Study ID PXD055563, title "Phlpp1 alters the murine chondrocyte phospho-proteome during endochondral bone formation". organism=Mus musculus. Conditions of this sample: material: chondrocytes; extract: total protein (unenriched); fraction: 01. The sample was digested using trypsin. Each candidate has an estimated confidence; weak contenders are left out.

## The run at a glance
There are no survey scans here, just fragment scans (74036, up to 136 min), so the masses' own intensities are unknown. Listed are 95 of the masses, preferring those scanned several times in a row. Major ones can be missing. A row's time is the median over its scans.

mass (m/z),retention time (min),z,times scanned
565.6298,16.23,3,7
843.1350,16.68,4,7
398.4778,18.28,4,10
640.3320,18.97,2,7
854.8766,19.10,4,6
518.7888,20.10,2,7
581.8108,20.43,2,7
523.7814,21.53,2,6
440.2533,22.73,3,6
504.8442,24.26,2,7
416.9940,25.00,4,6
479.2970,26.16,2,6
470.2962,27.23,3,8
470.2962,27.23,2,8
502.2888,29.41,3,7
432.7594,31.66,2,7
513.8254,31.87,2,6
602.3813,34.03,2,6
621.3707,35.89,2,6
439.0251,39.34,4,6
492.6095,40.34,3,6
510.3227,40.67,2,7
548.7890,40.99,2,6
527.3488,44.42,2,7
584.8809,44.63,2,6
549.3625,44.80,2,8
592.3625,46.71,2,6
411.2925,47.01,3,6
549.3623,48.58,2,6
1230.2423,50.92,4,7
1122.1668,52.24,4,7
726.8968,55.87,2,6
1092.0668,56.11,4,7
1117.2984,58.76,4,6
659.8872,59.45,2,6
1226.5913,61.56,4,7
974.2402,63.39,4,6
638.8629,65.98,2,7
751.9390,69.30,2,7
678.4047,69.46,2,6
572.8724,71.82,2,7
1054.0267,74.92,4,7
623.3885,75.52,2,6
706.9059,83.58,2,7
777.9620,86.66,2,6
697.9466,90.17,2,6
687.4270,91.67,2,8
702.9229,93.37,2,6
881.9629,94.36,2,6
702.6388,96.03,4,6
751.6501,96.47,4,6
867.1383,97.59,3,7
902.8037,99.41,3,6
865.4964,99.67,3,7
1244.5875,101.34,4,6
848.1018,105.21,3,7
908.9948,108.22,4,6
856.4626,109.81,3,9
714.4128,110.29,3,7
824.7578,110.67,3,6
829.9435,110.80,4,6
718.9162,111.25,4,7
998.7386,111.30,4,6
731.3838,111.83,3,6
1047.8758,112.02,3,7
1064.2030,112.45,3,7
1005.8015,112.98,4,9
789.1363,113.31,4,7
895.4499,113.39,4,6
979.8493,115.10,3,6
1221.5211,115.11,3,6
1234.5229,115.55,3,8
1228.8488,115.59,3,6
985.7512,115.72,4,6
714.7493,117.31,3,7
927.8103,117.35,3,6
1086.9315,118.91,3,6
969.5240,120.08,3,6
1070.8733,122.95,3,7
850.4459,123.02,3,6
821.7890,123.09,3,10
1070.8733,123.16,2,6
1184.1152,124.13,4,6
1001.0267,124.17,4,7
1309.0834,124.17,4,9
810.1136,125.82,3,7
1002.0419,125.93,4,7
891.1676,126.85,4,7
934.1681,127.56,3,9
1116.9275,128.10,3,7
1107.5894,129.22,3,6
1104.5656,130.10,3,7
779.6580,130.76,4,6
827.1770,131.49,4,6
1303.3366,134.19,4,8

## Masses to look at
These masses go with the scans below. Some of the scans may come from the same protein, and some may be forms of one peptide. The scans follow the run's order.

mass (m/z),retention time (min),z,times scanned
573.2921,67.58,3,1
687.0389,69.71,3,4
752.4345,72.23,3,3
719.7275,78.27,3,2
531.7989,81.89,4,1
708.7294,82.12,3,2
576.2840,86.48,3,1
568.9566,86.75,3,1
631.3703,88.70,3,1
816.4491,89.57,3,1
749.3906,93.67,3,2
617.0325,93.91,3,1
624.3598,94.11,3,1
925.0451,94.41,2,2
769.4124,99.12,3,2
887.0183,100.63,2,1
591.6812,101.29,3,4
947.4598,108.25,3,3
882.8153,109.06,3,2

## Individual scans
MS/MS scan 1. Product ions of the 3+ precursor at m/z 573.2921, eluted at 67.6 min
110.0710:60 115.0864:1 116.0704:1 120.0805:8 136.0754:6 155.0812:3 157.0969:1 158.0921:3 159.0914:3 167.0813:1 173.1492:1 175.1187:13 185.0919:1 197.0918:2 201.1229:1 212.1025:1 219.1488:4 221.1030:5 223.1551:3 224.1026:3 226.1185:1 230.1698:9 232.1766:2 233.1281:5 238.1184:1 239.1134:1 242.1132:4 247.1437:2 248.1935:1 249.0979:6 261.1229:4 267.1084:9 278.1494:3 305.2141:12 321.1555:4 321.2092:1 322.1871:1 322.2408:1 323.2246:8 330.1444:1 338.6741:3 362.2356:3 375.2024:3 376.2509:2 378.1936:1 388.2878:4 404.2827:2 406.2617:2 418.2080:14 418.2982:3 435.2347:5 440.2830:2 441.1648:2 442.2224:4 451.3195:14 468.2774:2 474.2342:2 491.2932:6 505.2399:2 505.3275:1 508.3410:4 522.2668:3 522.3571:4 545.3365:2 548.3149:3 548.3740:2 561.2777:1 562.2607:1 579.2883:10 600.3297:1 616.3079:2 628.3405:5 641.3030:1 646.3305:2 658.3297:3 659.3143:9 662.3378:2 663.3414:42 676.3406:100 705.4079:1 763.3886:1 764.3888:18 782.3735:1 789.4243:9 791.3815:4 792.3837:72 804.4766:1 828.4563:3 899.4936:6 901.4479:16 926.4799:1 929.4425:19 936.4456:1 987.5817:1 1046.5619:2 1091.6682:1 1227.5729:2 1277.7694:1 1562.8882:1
Labelled peaks: y6 (676.3406), b4 (792.3837), imm H (110.0710), b3 (663.3414), b5 (929.4425), a4 (764.3888), a5 (901.4479), y3-NH3 (418.2080), y1 (175.1187), intact tag (305.2141), y5 (579.2883), y6-NH3 (659.3143), internal-EH (267.1084), y7 (789.4243), b1 (491.2932), imm Y (136.0754), internal-EH-H2O (249.0979), y3 (435.2347), internal-PY-CO (233.1281), internal-PY (261.1229), y2-NH3 (321.1555), internal-PGS (242.1132), y6-H2O (658.3297), internal-PG (155.0812), b2 (548.3149), y6++ (338.6741), y1-NH3 (158.0921), y4 (522.2668), internal-PGS-H2O (224.1026), imm W (159.0914), y4-NH3 (505.2399), y11 (1227.5729), y8 (926.4799), internal-EH-CO (239.1134), y5-H2O (561.2777), internal-SP-H2O (167.0813), internal-SP-CO (157.0969), y5-NH3 (562.2607), internal-SP (185.0919)
Putative peptide: (+304.21)-WGDEHIPGSPYR, firm, 99%
From: Filamin-A (Flna, Q8BTM8)

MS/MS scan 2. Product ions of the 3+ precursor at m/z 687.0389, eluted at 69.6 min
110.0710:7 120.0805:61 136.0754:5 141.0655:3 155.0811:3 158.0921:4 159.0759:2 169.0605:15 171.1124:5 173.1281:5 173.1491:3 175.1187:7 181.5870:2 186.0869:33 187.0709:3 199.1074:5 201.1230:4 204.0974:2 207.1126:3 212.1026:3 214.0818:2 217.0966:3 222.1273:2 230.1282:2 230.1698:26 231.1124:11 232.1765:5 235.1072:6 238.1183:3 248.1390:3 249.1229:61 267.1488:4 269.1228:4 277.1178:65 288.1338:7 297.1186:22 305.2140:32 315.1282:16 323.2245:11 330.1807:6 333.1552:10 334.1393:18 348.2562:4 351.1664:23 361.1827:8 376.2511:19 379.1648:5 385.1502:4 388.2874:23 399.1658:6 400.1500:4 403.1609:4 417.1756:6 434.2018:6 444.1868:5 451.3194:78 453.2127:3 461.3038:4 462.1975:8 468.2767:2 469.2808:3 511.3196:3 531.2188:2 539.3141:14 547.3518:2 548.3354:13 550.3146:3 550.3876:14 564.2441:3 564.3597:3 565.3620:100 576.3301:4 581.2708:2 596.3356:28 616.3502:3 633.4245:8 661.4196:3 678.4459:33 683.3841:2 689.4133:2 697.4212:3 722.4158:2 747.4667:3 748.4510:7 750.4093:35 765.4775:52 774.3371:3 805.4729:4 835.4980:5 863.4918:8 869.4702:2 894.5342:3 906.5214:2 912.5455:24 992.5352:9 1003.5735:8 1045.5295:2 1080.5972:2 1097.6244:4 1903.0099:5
Labelled peaks: y1 (451.3194), b5 (750.4093), intact tag (305.2140), b3 (596.3356), b1 (376.2511), y2 (550.3876), b2 (539.3141), b7 (992.5352), y7-CH4SO (1003.5735), y3-CH4SO (633.4245), b6 (863.4918), y4-CH4SO (748.4510), a6 (835.4980), imm Y (136.0754), a1 (348.2562), y5-CH4SO (805.4729), y3 (697.4212), a2 (511.3196), y6-CH4SO (906.5214), a5 (722.4158), y5 (869.4702)
Putative peptide: (+304.21)-AYGPGIEPTGN(+0.98)M(+15.99)VK(+304.21), good, 95%
From: Filamin-A (Flna, Q8BTM8)

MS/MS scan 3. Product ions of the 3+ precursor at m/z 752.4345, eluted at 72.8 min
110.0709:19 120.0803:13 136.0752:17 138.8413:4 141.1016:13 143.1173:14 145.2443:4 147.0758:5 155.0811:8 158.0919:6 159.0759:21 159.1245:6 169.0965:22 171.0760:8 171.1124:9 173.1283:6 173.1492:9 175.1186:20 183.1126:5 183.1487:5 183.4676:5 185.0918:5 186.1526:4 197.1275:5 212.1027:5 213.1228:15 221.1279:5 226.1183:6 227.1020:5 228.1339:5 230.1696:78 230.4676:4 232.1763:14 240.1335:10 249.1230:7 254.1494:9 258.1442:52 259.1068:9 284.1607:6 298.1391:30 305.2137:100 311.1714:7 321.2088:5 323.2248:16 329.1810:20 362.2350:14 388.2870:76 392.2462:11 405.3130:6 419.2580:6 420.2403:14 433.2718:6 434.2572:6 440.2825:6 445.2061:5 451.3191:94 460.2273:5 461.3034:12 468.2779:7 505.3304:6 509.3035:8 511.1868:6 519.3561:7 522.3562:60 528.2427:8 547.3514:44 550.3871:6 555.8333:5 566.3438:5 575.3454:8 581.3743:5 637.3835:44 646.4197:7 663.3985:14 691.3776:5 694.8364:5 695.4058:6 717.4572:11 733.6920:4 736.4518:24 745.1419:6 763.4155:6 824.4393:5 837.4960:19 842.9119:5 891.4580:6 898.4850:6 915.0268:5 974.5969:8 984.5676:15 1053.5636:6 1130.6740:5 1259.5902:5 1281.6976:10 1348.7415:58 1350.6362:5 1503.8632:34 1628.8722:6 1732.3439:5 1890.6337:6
Labelled peaks: intact tag (305.2137), y1 (451.3191), y2 (522.3562), b3 (258.1442), y3 (637.3835), internal-PAE (298.1391), y4 (736.4518), b2 (159.0759), b4 (329.1810), y5 (837.4960), y6 (984.5676), imm F (120.0803), internal-AVNK(+304.21) (717.4572), y9 (1281.6976), b3-H2O (240.1335), b7 (974.5969), internal-VNK(+304.21) (646.4197), b4-H2O (311.1714), y2-NH3 (505.3304), internal-PAEF (445.2061), internal-GVA (228.1339)
Putative peptide: TGVAVNK(+304.21)PAEFTVDAK(+304.21), firm, 99%
From: Filamin-A (Flna, Q8BTM8)

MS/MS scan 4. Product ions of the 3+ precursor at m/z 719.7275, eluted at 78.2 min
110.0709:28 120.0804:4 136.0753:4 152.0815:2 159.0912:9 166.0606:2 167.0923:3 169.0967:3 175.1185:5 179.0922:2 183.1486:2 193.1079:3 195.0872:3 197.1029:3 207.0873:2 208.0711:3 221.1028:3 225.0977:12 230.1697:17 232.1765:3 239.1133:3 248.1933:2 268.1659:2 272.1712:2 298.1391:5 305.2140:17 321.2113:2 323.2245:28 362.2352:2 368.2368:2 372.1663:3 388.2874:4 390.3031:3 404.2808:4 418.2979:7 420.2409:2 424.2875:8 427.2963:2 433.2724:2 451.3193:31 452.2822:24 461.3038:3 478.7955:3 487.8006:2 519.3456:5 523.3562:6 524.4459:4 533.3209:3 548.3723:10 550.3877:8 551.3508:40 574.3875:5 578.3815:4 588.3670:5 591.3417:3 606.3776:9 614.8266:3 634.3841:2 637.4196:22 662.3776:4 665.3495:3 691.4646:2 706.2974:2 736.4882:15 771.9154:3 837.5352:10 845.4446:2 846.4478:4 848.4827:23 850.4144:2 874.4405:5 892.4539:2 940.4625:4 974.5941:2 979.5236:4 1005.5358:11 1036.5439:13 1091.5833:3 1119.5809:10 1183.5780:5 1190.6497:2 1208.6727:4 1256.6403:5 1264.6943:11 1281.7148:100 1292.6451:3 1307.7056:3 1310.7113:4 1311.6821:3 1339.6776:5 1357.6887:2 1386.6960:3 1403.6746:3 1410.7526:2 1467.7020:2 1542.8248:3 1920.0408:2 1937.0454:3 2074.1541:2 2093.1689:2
Labelled peaks: b2 (551.3508), y1 (451.3193), imm H (110.0709), b1 (452.2822), b5 (848.4827), y3 (637.4196), intact tag (305.2140), y4 (736.4882), b7 (1036.5439), y5 (837.5352), b8-CH4SO (1119.5809), y2 (550.3877), a1 (424.2875), a2 (523.3562), internal-PAE (298.1391), b8 (1183.5780), b9-CH4SO (1256.6403), b6 (979.5236), imm F (120.0804), y6-H2O++ (478.7955), y12-CH4SO (1542.8248), b10-H2O (1403.6746), b10-CH4SO (1357.6887), y6 (974.5941), internal-VPA (268.1659), y6++ (487.8006)
Putative peptide: (+304.21)-FVPAEMGM(+15.99)HTVSVK(+304.21), firm, 99%
From: Filamin-A (Flna, Q8BTM8)

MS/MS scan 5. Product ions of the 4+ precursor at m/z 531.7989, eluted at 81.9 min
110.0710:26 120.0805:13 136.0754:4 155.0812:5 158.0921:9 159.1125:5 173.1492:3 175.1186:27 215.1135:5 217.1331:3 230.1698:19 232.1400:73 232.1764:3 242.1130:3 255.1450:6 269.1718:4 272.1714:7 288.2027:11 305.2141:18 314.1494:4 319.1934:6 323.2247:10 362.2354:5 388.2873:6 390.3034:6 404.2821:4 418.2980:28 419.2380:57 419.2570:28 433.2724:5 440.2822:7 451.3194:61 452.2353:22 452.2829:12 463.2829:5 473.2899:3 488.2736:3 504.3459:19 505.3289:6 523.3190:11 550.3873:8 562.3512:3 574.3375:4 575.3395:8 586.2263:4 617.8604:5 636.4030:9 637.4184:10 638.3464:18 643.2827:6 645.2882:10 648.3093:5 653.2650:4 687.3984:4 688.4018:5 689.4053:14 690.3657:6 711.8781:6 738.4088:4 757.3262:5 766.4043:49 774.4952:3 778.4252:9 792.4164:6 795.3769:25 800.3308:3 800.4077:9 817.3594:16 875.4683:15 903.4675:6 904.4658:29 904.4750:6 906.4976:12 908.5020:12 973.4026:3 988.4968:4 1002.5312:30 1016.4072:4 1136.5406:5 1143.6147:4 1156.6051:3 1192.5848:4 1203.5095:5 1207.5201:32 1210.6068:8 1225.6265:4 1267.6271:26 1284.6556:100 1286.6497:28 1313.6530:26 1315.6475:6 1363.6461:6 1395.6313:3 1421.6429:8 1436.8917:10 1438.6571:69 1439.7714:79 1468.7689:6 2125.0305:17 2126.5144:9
Labelled peaks: y1 (451.3194), b4 (766.4043), b6 (1002.5312), imm H (110.0710), b5++ (452.2353), intact tag (305.2141), b3 (638.3464), a5 (875.4683), imm F (120.0805), b1 (452.2829), b2 (523.3190), y3 (637.4184), y2 (550.3873), b5 iso1 (904.4750), b5 (903.4675), b9-H2O (1225.6265), a4 (738.4088), internal-PGS (242.1130), b8 (1156.6051)
Putative peptide: (+304.21)-FADQHVPGSPFSVK(+304.21), firm, 99%
From: Filamin-A (Flna, Q8BTM8)

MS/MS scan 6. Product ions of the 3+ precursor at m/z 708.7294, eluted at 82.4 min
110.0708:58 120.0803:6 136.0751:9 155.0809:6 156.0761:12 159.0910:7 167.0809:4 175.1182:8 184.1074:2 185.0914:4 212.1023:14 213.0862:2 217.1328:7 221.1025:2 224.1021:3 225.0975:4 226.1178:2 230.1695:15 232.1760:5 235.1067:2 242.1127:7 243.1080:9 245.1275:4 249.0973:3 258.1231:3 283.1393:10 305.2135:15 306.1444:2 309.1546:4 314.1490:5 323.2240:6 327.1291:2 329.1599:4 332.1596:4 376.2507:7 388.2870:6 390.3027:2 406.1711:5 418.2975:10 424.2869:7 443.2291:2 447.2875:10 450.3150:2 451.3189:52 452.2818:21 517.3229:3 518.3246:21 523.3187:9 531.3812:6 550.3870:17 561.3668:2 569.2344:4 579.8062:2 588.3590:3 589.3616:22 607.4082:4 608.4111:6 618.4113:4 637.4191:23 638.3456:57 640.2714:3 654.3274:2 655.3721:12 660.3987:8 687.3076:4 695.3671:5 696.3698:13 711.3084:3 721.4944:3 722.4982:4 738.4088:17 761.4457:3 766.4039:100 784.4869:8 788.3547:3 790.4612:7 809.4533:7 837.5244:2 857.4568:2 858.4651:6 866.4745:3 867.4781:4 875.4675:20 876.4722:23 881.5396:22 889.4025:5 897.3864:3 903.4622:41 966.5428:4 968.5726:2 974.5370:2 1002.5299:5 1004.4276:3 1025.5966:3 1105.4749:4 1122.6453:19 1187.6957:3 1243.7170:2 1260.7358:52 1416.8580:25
Same neutral mass as scan 5, at another charge. Recurring here: scan 5's b2, b3, b4, b5, b6, y1, y2 and y3.
Labelled peaks: b4 (766.4039), imm H (110.0708), b3 (638.3456), y1 (451.3189), b5 (903.4622), y3 (637.4191), y5 (881.5396), b1 (452.2818), a5 (875.4675), y8 (1122.6453), a4 (738.4088), y2 (550.3870), intact tag (305.2135), b2 (523.3187), y4 (784.4869), a1 (424.2869), internal-PF-CO (217.1328), internal-PGS (242.1127), internal-PG (155.0809), imm F (120.0803), internal-SPF-H2O (314.1490), b6 (1002.5299), internal-SPF (332.1596), internal-SP (185.0914), internal-PF (245.1275), internal-SP-H2O (167.0809), y7 (1025.5966), internal-PGS-H2O (224.1021), y6 (968.5726), a6 (974.5370), internal-FS (235.1067), b5-H2O++ (443.2291)
Putative peptide: (+304.21)-FADQHVPGSPFSVK(+304.21), firm, 99%
From: Filamin-A (Flna, Q8BTM8)

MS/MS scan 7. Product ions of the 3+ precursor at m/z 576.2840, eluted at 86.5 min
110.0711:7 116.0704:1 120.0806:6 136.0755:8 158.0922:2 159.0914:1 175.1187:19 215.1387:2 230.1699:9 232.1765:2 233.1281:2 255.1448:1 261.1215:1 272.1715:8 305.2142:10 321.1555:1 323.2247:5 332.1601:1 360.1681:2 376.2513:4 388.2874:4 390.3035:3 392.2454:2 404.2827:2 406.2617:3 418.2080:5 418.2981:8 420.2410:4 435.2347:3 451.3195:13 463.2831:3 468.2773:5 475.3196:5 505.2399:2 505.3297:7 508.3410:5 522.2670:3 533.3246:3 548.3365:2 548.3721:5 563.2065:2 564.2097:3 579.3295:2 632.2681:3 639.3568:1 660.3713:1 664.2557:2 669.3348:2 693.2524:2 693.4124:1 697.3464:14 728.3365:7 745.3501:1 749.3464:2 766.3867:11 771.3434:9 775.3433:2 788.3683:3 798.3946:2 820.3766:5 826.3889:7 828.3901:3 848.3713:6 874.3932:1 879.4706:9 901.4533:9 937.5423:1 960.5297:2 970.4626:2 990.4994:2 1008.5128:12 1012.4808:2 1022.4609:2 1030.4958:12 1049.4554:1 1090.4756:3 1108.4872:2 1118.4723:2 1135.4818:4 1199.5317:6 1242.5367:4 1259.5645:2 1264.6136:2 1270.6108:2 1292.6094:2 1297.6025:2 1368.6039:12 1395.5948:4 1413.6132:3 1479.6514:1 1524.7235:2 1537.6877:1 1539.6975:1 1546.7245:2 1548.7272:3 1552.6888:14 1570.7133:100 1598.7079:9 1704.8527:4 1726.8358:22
Labelled peaks: prec (1726.8358), y1 (175.1187), y8 (1008.5128), y6 (766.3867), intact tag (305.2142), y7 (879.4706), imm Y (136.0755), b5 (848.3713), imm F (120.0806), b1 (468.2773), y3-NH3 (418.2080), a5 (820.3766), y11-NH3 (1242.5367), y3 (435.2347), y4 (522.2670), y1-NH3 (158.0922), y8-H2O (990.4994), y11 (1259.5645), a9 (1264.6136), y5 (669.3348), y4-NH3 (505.2399), b9 (1292.6094), y2-NH3 (321.1555)
Putative peptide: (+304.21)-YGGDEIPFSPYR with a sodium ion in place of a proton (+21.982 Da) (unlocalised), good, 90%
From: Filamin-A (Flna, Q8BTM8)

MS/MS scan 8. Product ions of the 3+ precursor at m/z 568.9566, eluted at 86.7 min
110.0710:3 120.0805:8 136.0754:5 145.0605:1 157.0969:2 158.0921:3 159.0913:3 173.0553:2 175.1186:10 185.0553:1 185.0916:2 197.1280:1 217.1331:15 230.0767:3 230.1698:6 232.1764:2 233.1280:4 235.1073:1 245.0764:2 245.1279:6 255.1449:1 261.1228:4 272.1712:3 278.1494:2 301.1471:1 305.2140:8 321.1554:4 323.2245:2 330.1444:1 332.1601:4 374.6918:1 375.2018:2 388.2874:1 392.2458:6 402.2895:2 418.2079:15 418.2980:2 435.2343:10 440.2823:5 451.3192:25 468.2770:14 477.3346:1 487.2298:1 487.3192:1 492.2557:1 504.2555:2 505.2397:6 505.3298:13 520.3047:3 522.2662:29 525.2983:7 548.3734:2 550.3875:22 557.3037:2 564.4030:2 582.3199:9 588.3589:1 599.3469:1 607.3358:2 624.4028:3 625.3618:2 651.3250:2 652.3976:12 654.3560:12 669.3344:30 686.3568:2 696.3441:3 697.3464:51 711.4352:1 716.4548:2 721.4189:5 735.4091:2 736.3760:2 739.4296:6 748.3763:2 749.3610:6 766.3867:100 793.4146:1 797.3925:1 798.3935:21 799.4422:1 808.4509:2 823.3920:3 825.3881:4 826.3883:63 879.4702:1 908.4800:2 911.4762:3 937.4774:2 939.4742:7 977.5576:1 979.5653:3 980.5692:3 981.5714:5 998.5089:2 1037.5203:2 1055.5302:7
Relative to scan 7, the neutral mass is about 21.98 Da lighter. Shared peaks include scan 7's b1, y1, y3, y4, y5, y6 and y7. Shifted by that mass: that scan's b5 to 826.3883.
Labelled peaks: y6 (766.3867), b5 (826.3883), b4 (697.3464), y5 (669.3344), y4 (522.2662), a5 (798.3935), internal-PF-CO (217.1331), y3-NH3 (418.2079), b1 (468.2770), y1 (175.1186), y3 (435.2343), b3 (582.3199), intact tag (305.2140), imm F (120.0805), b2 (525.2983), b6 (939.4742), internal-PF (245.1279), y4-NH3 (505.2397), y6-NH3 (749.3610), imm Y (136.0754), a1 (440.2823), internal-PFS (332.1601), y2-NH3 (321.1554), internal-PY-CO (233.1280), internal-PY (261.1228), a6 (911.4762), internal-GGD (230.0767), y1-NH3 (158.0921), y5-H2O (651.3250), internal-DE (245.0764), internal-SP (185.0916), internal-GD (173.0553), y6-H2O (748.3763), internal-SP-CO (157.0969), y4-H2O (504.2555), internal-FS (235.1073), internal-GD-CO (145.0605), y7 (879.4702), y6-H2O++ (374.6918)
Putative peptide: (+304.21)-YGGDEIPFSPYR, firm, 99%
From: Filamin-A (Flna, Q8BTM8)

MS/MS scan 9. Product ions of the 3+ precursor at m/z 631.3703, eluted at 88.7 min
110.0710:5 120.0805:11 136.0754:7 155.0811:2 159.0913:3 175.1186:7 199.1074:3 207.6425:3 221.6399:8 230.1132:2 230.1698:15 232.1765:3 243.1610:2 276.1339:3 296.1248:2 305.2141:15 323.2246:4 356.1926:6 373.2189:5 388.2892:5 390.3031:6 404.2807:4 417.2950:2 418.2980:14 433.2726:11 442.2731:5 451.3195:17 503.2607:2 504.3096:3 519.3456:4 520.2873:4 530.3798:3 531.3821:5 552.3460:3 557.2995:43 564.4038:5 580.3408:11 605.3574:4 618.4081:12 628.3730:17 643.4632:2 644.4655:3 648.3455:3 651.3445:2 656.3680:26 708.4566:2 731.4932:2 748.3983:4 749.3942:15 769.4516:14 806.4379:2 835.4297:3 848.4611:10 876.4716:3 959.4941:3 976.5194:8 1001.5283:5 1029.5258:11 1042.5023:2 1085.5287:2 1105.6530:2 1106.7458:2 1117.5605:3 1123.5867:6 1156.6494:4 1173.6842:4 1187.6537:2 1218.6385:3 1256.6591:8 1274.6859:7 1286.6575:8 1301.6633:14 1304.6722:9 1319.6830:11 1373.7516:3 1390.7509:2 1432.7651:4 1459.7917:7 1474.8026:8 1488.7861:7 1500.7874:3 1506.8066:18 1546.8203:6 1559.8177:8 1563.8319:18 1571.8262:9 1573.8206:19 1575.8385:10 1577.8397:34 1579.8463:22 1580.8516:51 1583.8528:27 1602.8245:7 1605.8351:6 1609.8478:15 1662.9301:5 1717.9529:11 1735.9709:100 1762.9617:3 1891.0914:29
Labelled peaks: y1 (451.3195), intact tag (305.2141), b1 (418.2980), b3 (618.4081), y11 (1474.8026), y9 (1274.6859), a1 (390.3031), y2 (564.4038), b2 (519.3456), y10 (1373.7516), y8 (1187.6537), y4 (708.4566)
Putative peptide: (+304.21)-LTVSSLQESGLK(+304.21) and a sodium ion in place of a proton (+21.982 Da), position not fixed by the fragments, tentative, 40%; or something unlisted, tentative, 60%
From: Filamin-A (Flna, Q8BTM8), if the peptide is right

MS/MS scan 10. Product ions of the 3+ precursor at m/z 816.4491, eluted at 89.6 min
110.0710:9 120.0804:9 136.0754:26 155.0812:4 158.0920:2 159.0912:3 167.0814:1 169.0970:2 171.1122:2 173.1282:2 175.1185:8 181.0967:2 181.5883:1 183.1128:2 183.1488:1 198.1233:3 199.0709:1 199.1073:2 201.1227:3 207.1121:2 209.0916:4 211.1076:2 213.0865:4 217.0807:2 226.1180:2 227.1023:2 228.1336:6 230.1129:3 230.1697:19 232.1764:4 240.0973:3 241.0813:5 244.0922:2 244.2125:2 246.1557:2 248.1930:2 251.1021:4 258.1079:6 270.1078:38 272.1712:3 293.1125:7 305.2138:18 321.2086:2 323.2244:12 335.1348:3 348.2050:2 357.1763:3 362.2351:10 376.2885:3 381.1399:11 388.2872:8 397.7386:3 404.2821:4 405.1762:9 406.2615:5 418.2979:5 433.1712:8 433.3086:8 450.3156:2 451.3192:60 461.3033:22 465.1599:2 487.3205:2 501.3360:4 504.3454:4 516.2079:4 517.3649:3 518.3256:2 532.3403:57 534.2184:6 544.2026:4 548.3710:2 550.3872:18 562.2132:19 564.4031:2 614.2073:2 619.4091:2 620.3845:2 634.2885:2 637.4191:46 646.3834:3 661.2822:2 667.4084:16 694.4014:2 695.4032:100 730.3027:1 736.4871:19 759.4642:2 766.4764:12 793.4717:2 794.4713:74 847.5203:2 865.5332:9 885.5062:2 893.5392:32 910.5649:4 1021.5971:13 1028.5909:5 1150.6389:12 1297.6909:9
Labelled peaks: b4 (695.4032), b5 (794.4713), y1 (451.3192), b3 (532.3403), y3 (637.4191), internal-PGD (270.1078), b6 (893.5392), imm Y (136.0754), b2 (461.3033), y4 (736.4871), internal-PGDYE (562.2132), intact tag (305.2138), y2 (550.3872), a4 (667.4084), b7 (1021.5971), a5 (766.4764), b8 (1150.6389), b1 (362.2351), y5 (865.5332), y9 (1297.6909), internal-PGDY (433.1712), a2 (433.3086), internal-YE (293.1125), internal-QE (258.1079), internal-VQ (228.1336), y6 (1028.5909), internal-EP-H2O (209.0916), a3 (504.3454), internal-PG (155.0812), internal-QE-H2O (240.0973), internal-VQE (357.1763), internal-QE-CO (230.1129), internal-PGDYEV (661.2822), internal-EP (227.1023), internal-EP-CO (199.1073), y5-H2O (847.5203), internal-GDYE (465.1599), y3-H2O (619.4091), internal-VA (171.1122)
Putative peptide: (+304.21)-GVAYVVQEPGDYEVSVK(+304.21), firm, 99%
From: Filamin-A (Flna, Q8BTM8)

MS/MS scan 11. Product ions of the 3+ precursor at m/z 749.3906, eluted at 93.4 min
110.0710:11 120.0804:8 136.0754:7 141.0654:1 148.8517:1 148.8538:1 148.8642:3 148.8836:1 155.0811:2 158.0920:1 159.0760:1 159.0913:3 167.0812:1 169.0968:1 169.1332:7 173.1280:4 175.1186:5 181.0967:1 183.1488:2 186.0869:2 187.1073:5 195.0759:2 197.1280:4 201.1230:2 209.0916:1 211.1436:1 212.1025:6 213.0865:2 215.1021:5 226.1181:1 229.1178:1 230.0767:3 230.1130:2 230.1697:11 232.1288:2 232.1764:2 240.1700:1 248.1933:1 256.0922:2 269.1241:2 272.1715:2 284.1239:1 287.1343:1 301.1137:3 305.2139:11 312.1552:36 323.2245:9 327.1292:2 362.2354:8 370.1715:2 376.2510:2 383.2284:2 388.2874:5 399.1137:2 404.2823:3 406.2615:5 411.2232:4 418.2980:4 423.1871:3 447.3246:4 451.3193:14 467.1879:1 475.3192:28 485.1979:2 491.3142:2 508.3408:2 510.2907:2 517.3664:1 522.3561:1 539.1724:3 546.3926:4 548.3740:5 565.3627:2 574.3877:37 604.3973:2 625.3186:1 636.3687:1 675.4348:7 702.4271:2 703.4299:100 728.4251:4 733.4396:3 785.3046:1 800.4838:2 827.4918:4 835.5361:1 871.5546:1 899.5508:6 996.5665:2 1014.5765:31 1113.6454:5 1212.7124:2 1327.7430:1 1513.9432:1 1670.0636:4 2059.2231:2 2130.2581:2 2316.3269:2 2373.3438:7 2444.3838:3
Labelled peaks: b4 (703.4299), b3 (574.3877), internal-PVD (312.1552), b7 (1014.5765), b2 (475.3192), intact tag (305.2139), b1 (362.2354), internal-PV-CO (169.1332), a4 (675.4348), b6 (899.5508), internal-TQ-H2O (212.1025), y2-NH3 (215.1021), b8 (1113.6454), internal-TV-CO (173.1280), a2 (447.3246), a3 (546.3926), internal-PV (197.1280), internal-PVDV (411.2232), internal-DN (230.0767), internal-DNA (301.1137), internal-TV (201.1230), internal-NA (186.0869), b9 (1212.7124), y2 (232.1288), internal-GTQ-H2O (269.1241), internal-TQ (230.1130), b5 (800.4838), b7-H2O (996.5665), internal-PVDVV (510.2907), internal-PVDVVD (625.3186), internal-NA-CO (158.0920), a6 (871.5546), b10 (1327.7430), internal-VE (229.1178), internal-GT (159.0760), internal-GT-H2O (141.0654), internal-GTQ (287.1343)
Putative peptide: (+304.21)-GLVEPVDVVDNADGTQTVN, firm, 99%
From: Filamin-A (Flna, Q8BTM8)

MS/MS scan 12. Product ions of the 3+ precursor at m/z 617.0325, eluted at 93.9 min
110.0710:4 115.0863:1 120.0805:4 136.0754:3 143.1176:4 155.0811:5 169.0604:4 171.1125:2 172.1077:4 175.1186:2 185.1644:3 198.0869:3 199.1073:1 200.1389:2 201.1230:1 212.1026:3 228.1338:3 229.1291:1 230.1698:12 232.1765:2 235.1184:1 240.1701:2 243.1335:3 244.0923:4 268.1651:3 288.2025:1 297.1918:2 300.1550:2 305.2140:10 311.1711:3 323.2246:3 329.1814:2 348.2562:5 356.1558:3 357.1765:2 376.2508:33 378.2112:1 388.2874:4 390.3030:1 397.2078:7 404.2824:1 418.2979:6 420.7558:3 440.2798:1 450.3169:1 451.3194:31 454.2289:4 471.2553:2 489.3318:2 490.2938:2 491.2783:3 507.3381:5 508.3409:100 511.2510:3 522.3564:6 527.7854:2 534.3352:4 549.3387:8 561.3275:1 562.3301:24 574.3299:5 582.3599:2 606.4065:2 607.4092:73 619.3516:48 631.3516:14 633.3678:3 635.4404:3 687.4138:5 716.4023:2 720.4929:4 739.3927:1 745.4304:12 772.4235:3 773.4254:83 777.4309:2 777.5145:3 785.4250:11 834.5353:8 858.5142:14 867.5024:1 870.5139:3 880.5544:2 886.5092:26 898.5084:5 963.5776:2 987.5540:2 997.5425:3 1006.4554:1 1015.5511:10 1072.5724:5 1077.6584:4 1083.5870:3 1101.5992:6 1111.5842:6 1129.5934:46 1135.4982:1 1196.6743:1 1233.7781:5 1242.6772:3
Labelled peaks: y2 (508.3409), b5 (773.4254), y3 (607.4092), b3 (619.3516), b9 (1129.5934), b1 (376.2508), y1 (451.3194), b6 (886.5092), b2 (562.3301), a6 (858.5142), a5 (745.4304), intact tag (305.2140), b7 (1015.5511), y6 (834.5353), internal-PGLE (397.2078), b9-H2O (1111.5842), a9 (1101.5992), b8 (1072.5724), a1 (348.2562), internal-GP (155.0811), internal-GL-CO (143.1176), a2 (534.3352), internal-EGG (244.0923), y4 (720.4929), internal-PGLEG (454.2289), y5 (777.5145), internal-GGI (228.1338), internal-LE (243.1335), internal-GPG (212.1026), b10 (1242.6772), internal-PGL (268.1651), internal-PGLEGG (511.2510), b7-H2O (997.5425), b4 (716.4023), a7 (987.5540), y7 (963.5776), internal-GLEG (357.1765), internal-GL (171.1125), internal-GLE (300.1550)
Putative peptide: (+304.21)-AWGPGLEGGIVGK(+304.21), firm, 99%
From: Filamin-A (Flna, Q8BTM8)

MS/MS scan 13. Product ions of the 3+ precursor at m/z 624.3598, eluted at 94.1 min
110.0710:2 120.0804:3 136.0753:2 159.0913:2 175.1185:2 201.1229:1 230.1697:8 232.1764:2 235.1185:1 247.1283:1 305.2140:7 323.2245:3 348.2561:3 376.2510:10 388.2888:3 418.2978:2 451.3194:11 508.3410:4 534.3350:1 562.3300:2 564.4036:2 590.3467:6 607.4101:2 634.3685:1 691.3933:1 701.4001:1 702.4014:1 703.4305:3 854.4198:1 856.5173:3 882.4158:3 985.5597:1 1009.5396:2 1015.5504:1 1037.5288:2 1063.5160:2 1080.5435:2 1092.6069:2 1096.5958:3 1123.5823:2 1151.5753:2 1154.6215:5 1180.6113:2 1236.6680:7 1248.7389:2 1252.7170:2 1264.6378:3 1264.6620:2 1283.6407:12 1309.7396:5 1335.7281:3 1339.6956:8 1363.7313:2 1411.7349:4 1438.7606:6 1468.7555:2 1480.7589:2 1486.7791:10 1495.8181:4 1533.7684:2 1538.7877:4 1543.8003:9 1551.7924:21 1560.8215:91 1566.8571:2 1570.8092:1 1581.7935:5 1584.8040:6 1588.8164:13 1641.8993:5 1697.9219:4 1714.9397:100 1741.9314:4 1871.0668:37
Labelled peaks: prec (1871.0668), y1 (451.3194), b1 (376.2510), a10 (1236.6680), intact tag (305.2140), y11 (1309.7396), y2 (508.3410), y12 (1495.8181), a1 (348.2561), a11 (1335.7281), b11 (1363.7313), y10 (1252.7170), imm W (159.0913), a7 (1009.5396), b2 (562.3300), a9 (1123.5823), b10 (1264.6620), b9 (1151.5753), y3 (607.4101), b7 (1037.5288), a2 (534.3350), y7 (985.5597)
Putative peptide: (+304.21)-AWGPGLEGGIVGK(+304.21) with a sodium ion in place of a proton (+21.982 Da); the site is not settled, tentative, 40%; or something unlisted, tentative, 60%
From: Filamin-A (Flna, Q8BTM8), if the peptide is right

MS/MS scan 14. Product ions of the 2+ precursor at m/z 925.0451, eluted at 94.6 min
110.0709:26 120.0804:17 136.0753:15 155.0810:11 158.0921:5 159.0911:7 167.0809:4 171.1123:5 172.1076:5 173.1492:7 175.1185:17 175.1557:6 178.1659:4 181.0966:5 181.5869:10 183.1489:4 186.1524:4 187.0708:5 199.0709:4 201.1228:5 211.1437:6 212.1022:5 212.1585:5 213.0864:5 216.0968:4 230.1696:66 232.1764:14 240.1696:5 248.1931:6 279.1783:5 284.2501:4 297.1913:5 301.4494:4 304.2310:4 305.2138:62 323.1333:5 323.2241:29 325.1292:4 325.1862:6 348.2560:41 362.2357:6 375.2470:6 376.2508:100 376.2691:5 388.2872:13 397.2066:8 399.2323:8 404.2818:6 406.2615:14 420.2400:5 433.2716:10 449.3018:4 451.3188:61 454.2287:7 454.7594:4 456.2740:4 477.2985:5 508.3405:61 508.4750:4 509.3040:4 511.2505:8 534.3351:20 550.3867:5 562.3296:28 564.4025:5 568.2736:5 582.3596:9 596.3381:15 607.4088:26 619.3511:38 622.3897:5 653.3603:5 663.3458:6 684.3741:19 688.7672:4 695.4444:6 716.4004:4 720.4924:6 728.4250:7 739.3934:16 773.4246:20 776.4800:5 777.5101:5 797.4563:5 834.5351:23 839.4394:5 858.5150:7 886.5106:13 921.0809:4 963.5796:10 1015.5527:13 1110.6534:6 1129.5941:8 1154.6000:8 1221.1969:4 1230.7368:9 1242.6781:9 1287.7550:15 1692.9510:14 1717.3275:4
Same neutral mass as scan 12, in a different charge state. Recurring here: scan 12's b10, y1, y2, y3, y4, y5, y6 and y7.
Labelled peaks: b1 (376.2508), intact tag (305.2138), y2 (508.3405), y1 (451.3188), a1 (348.2560), b3 (619.3511), b2 (562.3296), y3 (607.4088), y6 (834.5351), a2 (534.3351), b5 (773.4246), y11 (1287.7550), b6 (886.5106), b7 (1015.5527), internal-GP (155.0810), y7 (963.5796), y10 (1230.7368), b10 (1242.6781), b9 (1129.5941), internal-PGLE (397.2066), internal-PGLEGG (511.2505), a6 (858.5150), imm W (159.0911), internal-PGLEG (454.2287), internal-GPGL (325.1862), y4 (720.4924), internal-GPG (212.1022), y5 (777.5101), internal-GL (171.1123), internal-EG (187.0708), b4 (716.4004)
Putative peptide: (+304.21)-AWGPGLEGGIVGK(+304.21), firm, 99%
From: Filamin-A (Flna, Q8BTM8)

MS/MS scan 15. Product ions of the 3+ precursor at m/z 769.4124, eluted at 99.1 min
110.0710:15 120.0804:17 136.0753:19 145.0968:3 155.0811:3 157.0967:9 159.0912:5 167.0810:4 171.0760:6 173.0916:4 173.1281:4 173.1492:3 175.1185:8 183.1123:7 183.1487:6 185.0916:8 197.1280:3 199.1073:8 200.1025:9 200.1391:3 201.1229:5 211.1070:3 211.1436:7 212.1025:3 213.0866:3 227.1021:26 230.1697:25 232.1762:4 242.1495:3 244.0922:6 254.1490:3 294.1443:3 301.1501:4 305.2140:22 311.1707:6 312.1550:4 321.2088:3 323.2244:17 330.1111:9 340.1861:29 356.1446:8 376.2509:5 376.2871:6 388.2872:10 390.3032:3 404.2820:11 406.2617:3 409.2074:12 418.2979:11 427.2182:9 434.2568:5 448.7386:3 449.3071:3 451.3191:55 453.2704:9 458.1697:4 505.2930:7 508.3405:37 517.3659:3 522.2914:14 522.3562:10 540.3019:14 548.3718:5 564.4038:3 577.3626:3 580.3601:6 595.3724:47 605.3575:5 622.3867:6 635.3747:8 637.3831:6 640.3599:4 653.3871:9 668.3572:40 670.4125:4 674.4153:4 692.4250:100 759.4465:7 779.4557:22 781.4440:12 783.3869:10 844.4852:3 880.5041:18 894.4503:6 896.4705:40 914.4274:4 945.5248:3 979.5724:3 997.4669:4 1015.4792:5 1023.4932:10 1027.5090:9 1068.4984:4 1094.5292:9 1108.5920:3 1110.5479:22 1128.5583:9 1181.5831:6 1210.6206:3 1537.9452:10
Labelled peaks: y4 (692.4250), y1 (451.3191), y3 (595.3724), b8 (896.4705), internal-PEISIQ (668.3572), y2 (508.3405), b3 (340.1861), internal-PE (227.1021), b10-H2O (1110.5479), y5 (779.4557), intact tag (305.2140), y6 (880.5041), b5-H2O (522.2914), b5 (540.3019), b7 (781.4440), b10 (1128.5583), internal-AQ (200.1025), internal-PEIS (427.2182), b4 (453.2704), b6 (653.3871), b9 (1027.5090), internal-SP-CO (157.0967), b6-H2O (635.3747), internal-PE-CO (199.1073), internal-SP (185.0916), internal-IS-H2O (183.1123), b2 (211.1436), a2 (183.1487), b11-H2O (1181.5831), internal-QD (244.0922), internal-IS (201.1229), internal-TAQ (301.1501), internal-SP-H2O (167.0810), internal-IS-CO (173.1281), internal-TA (173.0916), y4-H2O (674.4153), y10++ (640.3599), y3-H2O (577.3626), internal-TA-CO (145.0968), internal-TA-H2O (155.0811), internal-IQ (242.1495), y7 (979.5724)
Putative peptide: IPEISIQDMTAQVTSPSGK(+304.21), firm, 99%
From: Filamin-A (Flna, Q8BTM8)

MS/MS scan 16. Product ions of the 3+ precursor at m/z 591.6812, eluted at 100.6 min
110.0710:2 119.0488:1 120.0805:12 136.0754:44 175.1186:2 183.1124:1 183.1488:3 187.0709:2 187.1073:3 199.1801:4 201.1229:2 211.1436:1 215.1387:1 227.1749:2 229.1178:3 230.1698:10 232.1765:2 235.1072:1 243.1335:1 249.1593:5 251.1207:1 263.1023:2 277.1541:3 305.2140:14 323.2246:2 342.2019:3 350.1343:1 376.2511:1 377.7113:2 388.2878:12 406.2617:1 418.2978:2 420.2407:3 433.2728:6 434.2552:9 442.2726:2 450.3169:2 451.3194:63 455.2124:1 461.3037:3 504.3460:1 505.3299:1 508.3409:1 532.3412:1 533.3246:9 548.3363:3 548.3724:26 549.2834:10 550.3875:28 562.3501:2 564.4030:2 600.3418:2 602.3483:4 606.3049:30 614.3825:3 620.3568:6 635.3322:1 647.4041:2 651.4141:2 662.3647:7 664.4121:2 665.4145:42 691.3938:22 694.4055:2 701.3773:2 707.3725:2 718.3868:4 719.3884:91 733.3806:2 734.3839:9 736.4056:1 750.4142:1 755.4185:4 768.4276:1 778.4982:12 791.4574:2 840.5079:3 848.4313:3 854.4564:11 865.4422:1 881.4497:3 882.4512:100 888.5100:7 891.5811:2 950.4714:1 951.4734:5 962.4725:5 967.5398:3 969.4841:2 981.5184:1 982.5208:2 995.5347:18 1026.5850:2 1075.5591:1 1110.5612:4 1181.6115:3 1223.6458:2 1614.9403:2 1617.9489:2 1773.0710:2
Labelled peaks: b5 (882.4512), b4 (719.3884), y1 (451.3194), imm Y (136.0754), y3 (665.4145), b3 (606.3049), y2 (550.3875), a4 (691.3938), b6 (995.5347), intact tag (305.2140), y4 (778.4982), a5 (854.4564), b2 (549.2834), b1 (434.2552), internal-IY-CO (249.1593), internal-LI-CO (199.1801), internal-ID (229.1178), internal-LID (342.2019), internal-IY (277.1541), a6 (967.5398), internal-ID-CO (201.1229), y3-H2O (647.4041), b8 (1223.6458), internal-LI (227.1749), y5 (891.5811), b4-H2O (701.3773), a1 (406.2617)
Putative peptide: (+304.21)-EN(+0.98)GIYLIDVK(+304.21), firm, 99%
From: Filamin-A (Flna, Q8BTM8)

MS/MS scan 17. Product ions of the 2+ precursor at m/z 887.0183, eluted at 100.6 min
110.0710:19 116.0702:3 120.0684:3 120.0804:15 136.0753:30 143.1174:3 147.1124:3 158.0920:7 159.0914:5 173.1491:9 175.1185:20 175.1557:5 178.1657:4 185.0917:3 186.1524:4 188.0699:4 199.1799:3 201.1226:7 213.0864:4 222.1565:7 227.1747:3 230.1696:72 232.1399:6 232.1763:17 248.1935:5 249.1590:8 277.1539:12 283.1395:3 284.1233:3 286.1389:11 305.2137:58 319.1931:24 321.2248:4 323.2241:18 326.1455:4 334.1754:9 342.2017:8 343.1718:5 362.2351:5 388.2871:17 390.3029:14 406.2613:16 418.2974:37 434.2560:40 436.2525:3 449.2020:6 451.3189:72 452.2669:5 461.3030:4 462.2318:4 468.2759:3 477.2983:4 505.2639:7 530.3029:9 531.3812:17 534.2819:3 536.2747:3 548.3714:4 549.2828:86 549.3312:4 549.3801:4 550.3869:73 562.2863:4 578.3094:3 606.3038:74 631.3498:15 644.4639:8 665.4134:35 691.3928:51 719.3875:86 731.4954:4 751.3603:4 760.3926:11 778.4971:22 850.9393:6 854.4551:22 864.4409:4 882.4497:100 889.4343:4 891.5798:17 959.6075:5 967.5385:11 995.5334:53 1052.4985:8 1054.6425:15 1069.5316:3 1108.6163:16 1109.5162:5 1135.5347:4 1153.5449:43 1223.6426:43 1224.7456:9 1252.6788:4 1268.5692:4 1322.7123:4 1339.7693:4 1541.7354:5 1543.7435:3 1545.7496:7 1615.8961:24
The same neutral mass as scan 16, at another charge and at about the same time. The peaks in common include that scan's b5, b6, b8, y1, y2, y3, y4 and y5.
Labelled peaks: b5 (882.4497), b2 (549.2828), b4 (719.3875), b3 (606.3038), y2 (550.3869), y1 (451.3189), intact tag (305.2137), b6 (995.5334), a4 (691.3928), b8 (1223.6426), b1 (434.2560), y3 (665.4134), imm Y (136.0753), y4 (778.4971), a5 (854.4551), y5 (891.5798), b7 (1108.6163), a1 (406.2613), y6 (1054.6425), internal-IY (277.1539), internal-N(+0.98)GI (286.1389), a6 (967.5385), y8 (1224.7456), internal-GIY (334.1754), internal-LID (342.2017), internal-IY-CO (249.1590), internal-YLID (505.2639), internal-N(+0.98)GIY (449.2020), b9 (1322.7123), b5-H2O (864.4409), y9 (1339.7693), internal-LI-CO (199.1799), internal-LI (227.1747), a3 (578.3094)
Putative peptide: (+304.21)-EN(+0.98)GIYLIDVK(+304.21), firm, 99%
From: Filamin-A (Flna, Q8BTM8)

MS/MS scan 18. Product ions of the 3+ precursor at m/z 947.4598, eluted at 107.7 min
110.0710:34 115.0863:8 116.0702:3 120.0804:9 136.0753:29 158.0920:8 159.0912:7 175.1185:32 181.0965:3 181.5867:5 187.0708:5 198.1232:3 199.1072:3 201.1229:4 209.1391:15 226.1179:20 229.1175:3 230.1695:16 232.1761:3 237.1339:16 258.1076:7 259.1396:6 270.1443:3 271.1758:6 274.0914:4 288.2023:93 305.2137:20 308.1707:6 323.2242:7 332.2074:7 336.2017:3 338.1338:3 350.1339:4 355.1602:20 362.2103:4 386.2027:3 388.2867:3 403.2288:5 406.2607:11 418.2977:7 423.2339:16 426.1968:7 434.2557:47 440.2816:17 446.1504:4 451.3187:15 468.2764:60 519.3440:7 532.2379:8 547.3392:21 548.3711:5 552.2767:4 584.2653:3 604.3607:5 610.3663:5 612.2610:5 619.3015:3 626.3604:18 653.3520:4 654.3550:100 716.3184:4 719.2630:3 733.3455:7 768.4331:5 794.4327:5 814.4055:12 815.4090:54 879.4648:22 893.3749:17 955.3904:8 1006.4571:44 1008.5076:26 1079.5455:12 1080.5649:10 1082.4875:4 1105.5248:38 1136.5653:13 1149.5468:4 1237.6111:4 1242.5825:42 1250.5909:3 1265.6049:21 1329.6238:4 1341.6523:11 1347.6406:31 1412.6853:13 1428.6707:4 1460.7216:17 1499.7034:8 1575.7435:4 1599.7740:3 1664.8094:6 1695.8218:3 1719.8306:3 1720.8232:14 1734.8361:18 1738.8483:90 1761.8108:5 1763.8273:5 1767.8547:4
Labelled peaks: b2 (654.3550), y2 (288.2023), b1 (468.2764), y8 (1006.4571), y10 (1242.5825), y9 (1105.5248), imm H (110.0710), y1 (175.1185), imm Y (136.0753), b5 (1008.5076), b4 (879.4648), b8 (1265.6049), intact tag (305.2137), internal-PQE (355.1602), internal-PQ (226.1179), a2 (626.3604), y7 (893.3749), a1 (440.2816), internal-VH (237.1339), internal-VH-CO (209.1391), y12 (1412.6853), b7 (1136.5653), b6 (1079.5455), y11 (1341.6523), y1-NH3 (158.0920), b10 (1499.7034), y6 (733.3455), imm W (159.0912), internal-PQEA (426.1968), internal-QE (258.1076), y2-NH3 (271.1758), internal-AVH (308.1707), y3 (403.2288), internal-GE (187.0708), y15 (1761.8108), internal-PQEAGE (612.2610), y13 (1575.7435), b9 (1428.6707), internal-DI-CO (201.1229), internal-NSED (446.1504), y6-NH3 (716.3184), internal-GEY (350.1339), a8 (1237.6111), y5 (619.3015), internal-VHV (336.2017), internal-PQ-CO (198.1232), y3-NH3 (386.2027), internal-DI (229.1175)
Putative peptide: (+304.21)-YWPQEAGEYAVHVLC(+57.02)NSEDIR, firm, 99%
From: Filamin-A (Flna, Q8BTM8)

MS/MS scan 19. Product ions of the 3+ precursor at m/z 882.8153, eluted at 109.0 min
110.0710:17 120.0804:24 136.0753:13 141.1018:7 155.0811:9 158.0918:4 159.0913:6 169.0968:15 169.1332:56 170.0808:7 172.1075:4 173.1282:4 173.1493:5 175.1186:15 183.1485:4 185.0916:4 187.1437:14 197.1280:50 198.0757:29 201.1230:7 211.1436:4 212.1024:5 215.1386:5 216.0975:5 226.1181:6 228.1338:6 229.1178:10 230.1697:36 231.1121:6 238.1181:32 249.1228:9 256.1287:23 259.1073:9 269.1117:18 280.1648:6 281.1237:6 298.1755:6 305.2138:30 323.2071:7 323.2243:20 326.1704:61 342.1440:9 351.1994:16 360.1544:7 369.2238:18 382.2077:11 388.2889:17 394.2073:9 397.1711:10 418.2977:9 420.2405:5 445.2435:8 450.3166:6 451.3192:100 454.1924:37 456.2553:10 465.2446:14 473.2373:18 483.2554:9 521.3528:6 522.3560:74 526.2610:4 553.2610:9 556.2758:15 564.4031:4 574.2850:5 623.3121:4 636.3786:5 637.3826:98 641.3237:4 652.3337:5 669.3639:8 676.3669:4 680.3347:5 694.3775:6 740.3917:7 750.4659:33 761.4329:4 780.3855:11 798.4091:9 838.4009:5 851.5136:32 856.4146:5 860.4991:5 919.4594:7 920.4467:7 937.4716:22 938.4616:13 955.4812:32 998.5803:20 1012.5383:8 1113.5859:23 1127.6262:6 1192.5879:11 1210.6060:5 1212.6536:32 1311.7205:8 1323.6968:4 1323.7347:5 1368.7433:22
Labelled peaks: y1 (451.3192), y3 (637.3826), y2 (522.3560), internal-PVE (326.1704), y4 (750.4659), b11 (955.4812), y5 (851.5136), internal-PAS-H2O (238.1181), intact tag (305.2138), imm F (120.0804), internal-PAS (256.1287), b11-H2O (937.4716), y6 (998.5803), internal-PVEF (473.2373), b6-H2O (465.2446), b11-NH3 (938.4616), b14-H2O (1192.5879), internal-PGLN (382.2077), b6 (483.2554), internal-SLP (298.1755), internal-SLP-H2O (280.1648), y7 (1127.6262), internal-GPG (212.1024), b10-H2O (838.4009), internal-PVEFT (574.2850), b10 (856.4146), b8-H2O (680.3347), b14 (1210.6060), b3 (216.0975), y9 (1323.7347), b15 (1323.6968)
Putative peptide: ASGPGLNTTGVPASLPVEFTIDAK(+304.21), firm, 99%
From: Filamin-A (Flna, Q8BTM8)

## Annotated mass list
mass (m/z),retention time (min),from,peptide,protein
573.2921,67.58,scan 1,(+304.21)-WGDEHIPGSPYR,Flna
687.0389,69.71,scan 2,(+304.21)-AYGPGIEPTGN(+0.98)M(+15.99)VK(+304.21),Flna
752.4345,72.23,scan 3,TGVAVNK(+304.21)PAEFTVDAK(+304.21),Flna
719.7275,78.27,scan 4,(+304.21)-FVPAEMGM(+15.99)HTVSVK(+304.21),Flna
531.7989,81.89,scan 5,(+304.21)-FADQHVPGSPFSVK(+304.21),Flna
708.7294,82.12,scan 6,(+304.21)-FADQHVPGSPFSVK(+304.21),Flna
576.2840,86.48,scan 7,"(+304.21)-YGGDEIPFSPYR plus a sodium ion in place of a proton (+21.982 Da), site not determined",Flna
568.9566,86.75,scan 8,(+304.21)-YGGDEIPFSPYR,Flna
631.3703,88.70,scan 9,"(+304.21)-LTVSSLQESGLK(+304.21) and a sodium ion in place of a proton (+21.982 Da), position not fixed by the fragments (only a guess)","Flna, if the peptide is right"
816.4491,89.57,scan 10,(+304.21)-GVAYVVQEPGDYEVSVK(+304.21),Flna
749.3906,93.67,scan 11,(+304.21)-GLVEPVDVVDNADGTQTVN,Flna
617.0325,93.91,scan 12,(+304.21)-AWGPGLEGGIVGK(+304.21),Flna
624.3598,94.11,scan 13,(+304.21)-AWGPGLEGGIVGK(+304.21) + a sodium ion in place of a proton (+21.982 Da) (site open) (only a guess),"Flna, if the peptide is right"
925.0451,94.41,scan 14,(+304.21)-AWGPGLEGGIVGK(+304.21),Flna
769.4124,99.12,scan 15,IPEISIQDMTAQVTSPSGK(+304.21),Flna
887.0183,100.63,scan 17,(+304.21)-EN(+0.98)GIYLIDVK(+304.21),Flna
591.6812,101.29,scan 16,(+304.21)-EN(+0.98)GIYLIDVK(+304.21),Flna
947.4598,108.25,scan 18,(+304.21)-YWPQEAGEYAVHVLC(+57.02)NSEDIR,Flna
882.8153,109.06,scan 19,ASGPGLNTTGVPASLPVEFTIDAK(+304.21),Flna

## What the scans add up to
- Scans 1, 2, 3, 4, 5, 6, 7, 8, 10, 11, 12, 14, 15, 16, 17, 18 and 19: 13 peptides of Filamin-A (Flna, Q8BTM8). These scans cover residues 286-299, 581-593, 635-655, 685-700, 1492-1510, 1550-1573, 1622-1633, 2120-2133, 2166-2184, 2202-2215, 2294-2310, 2396-2405 and 2632-2643 of its 2647 residues. Scans 9 and 13 may belong here too.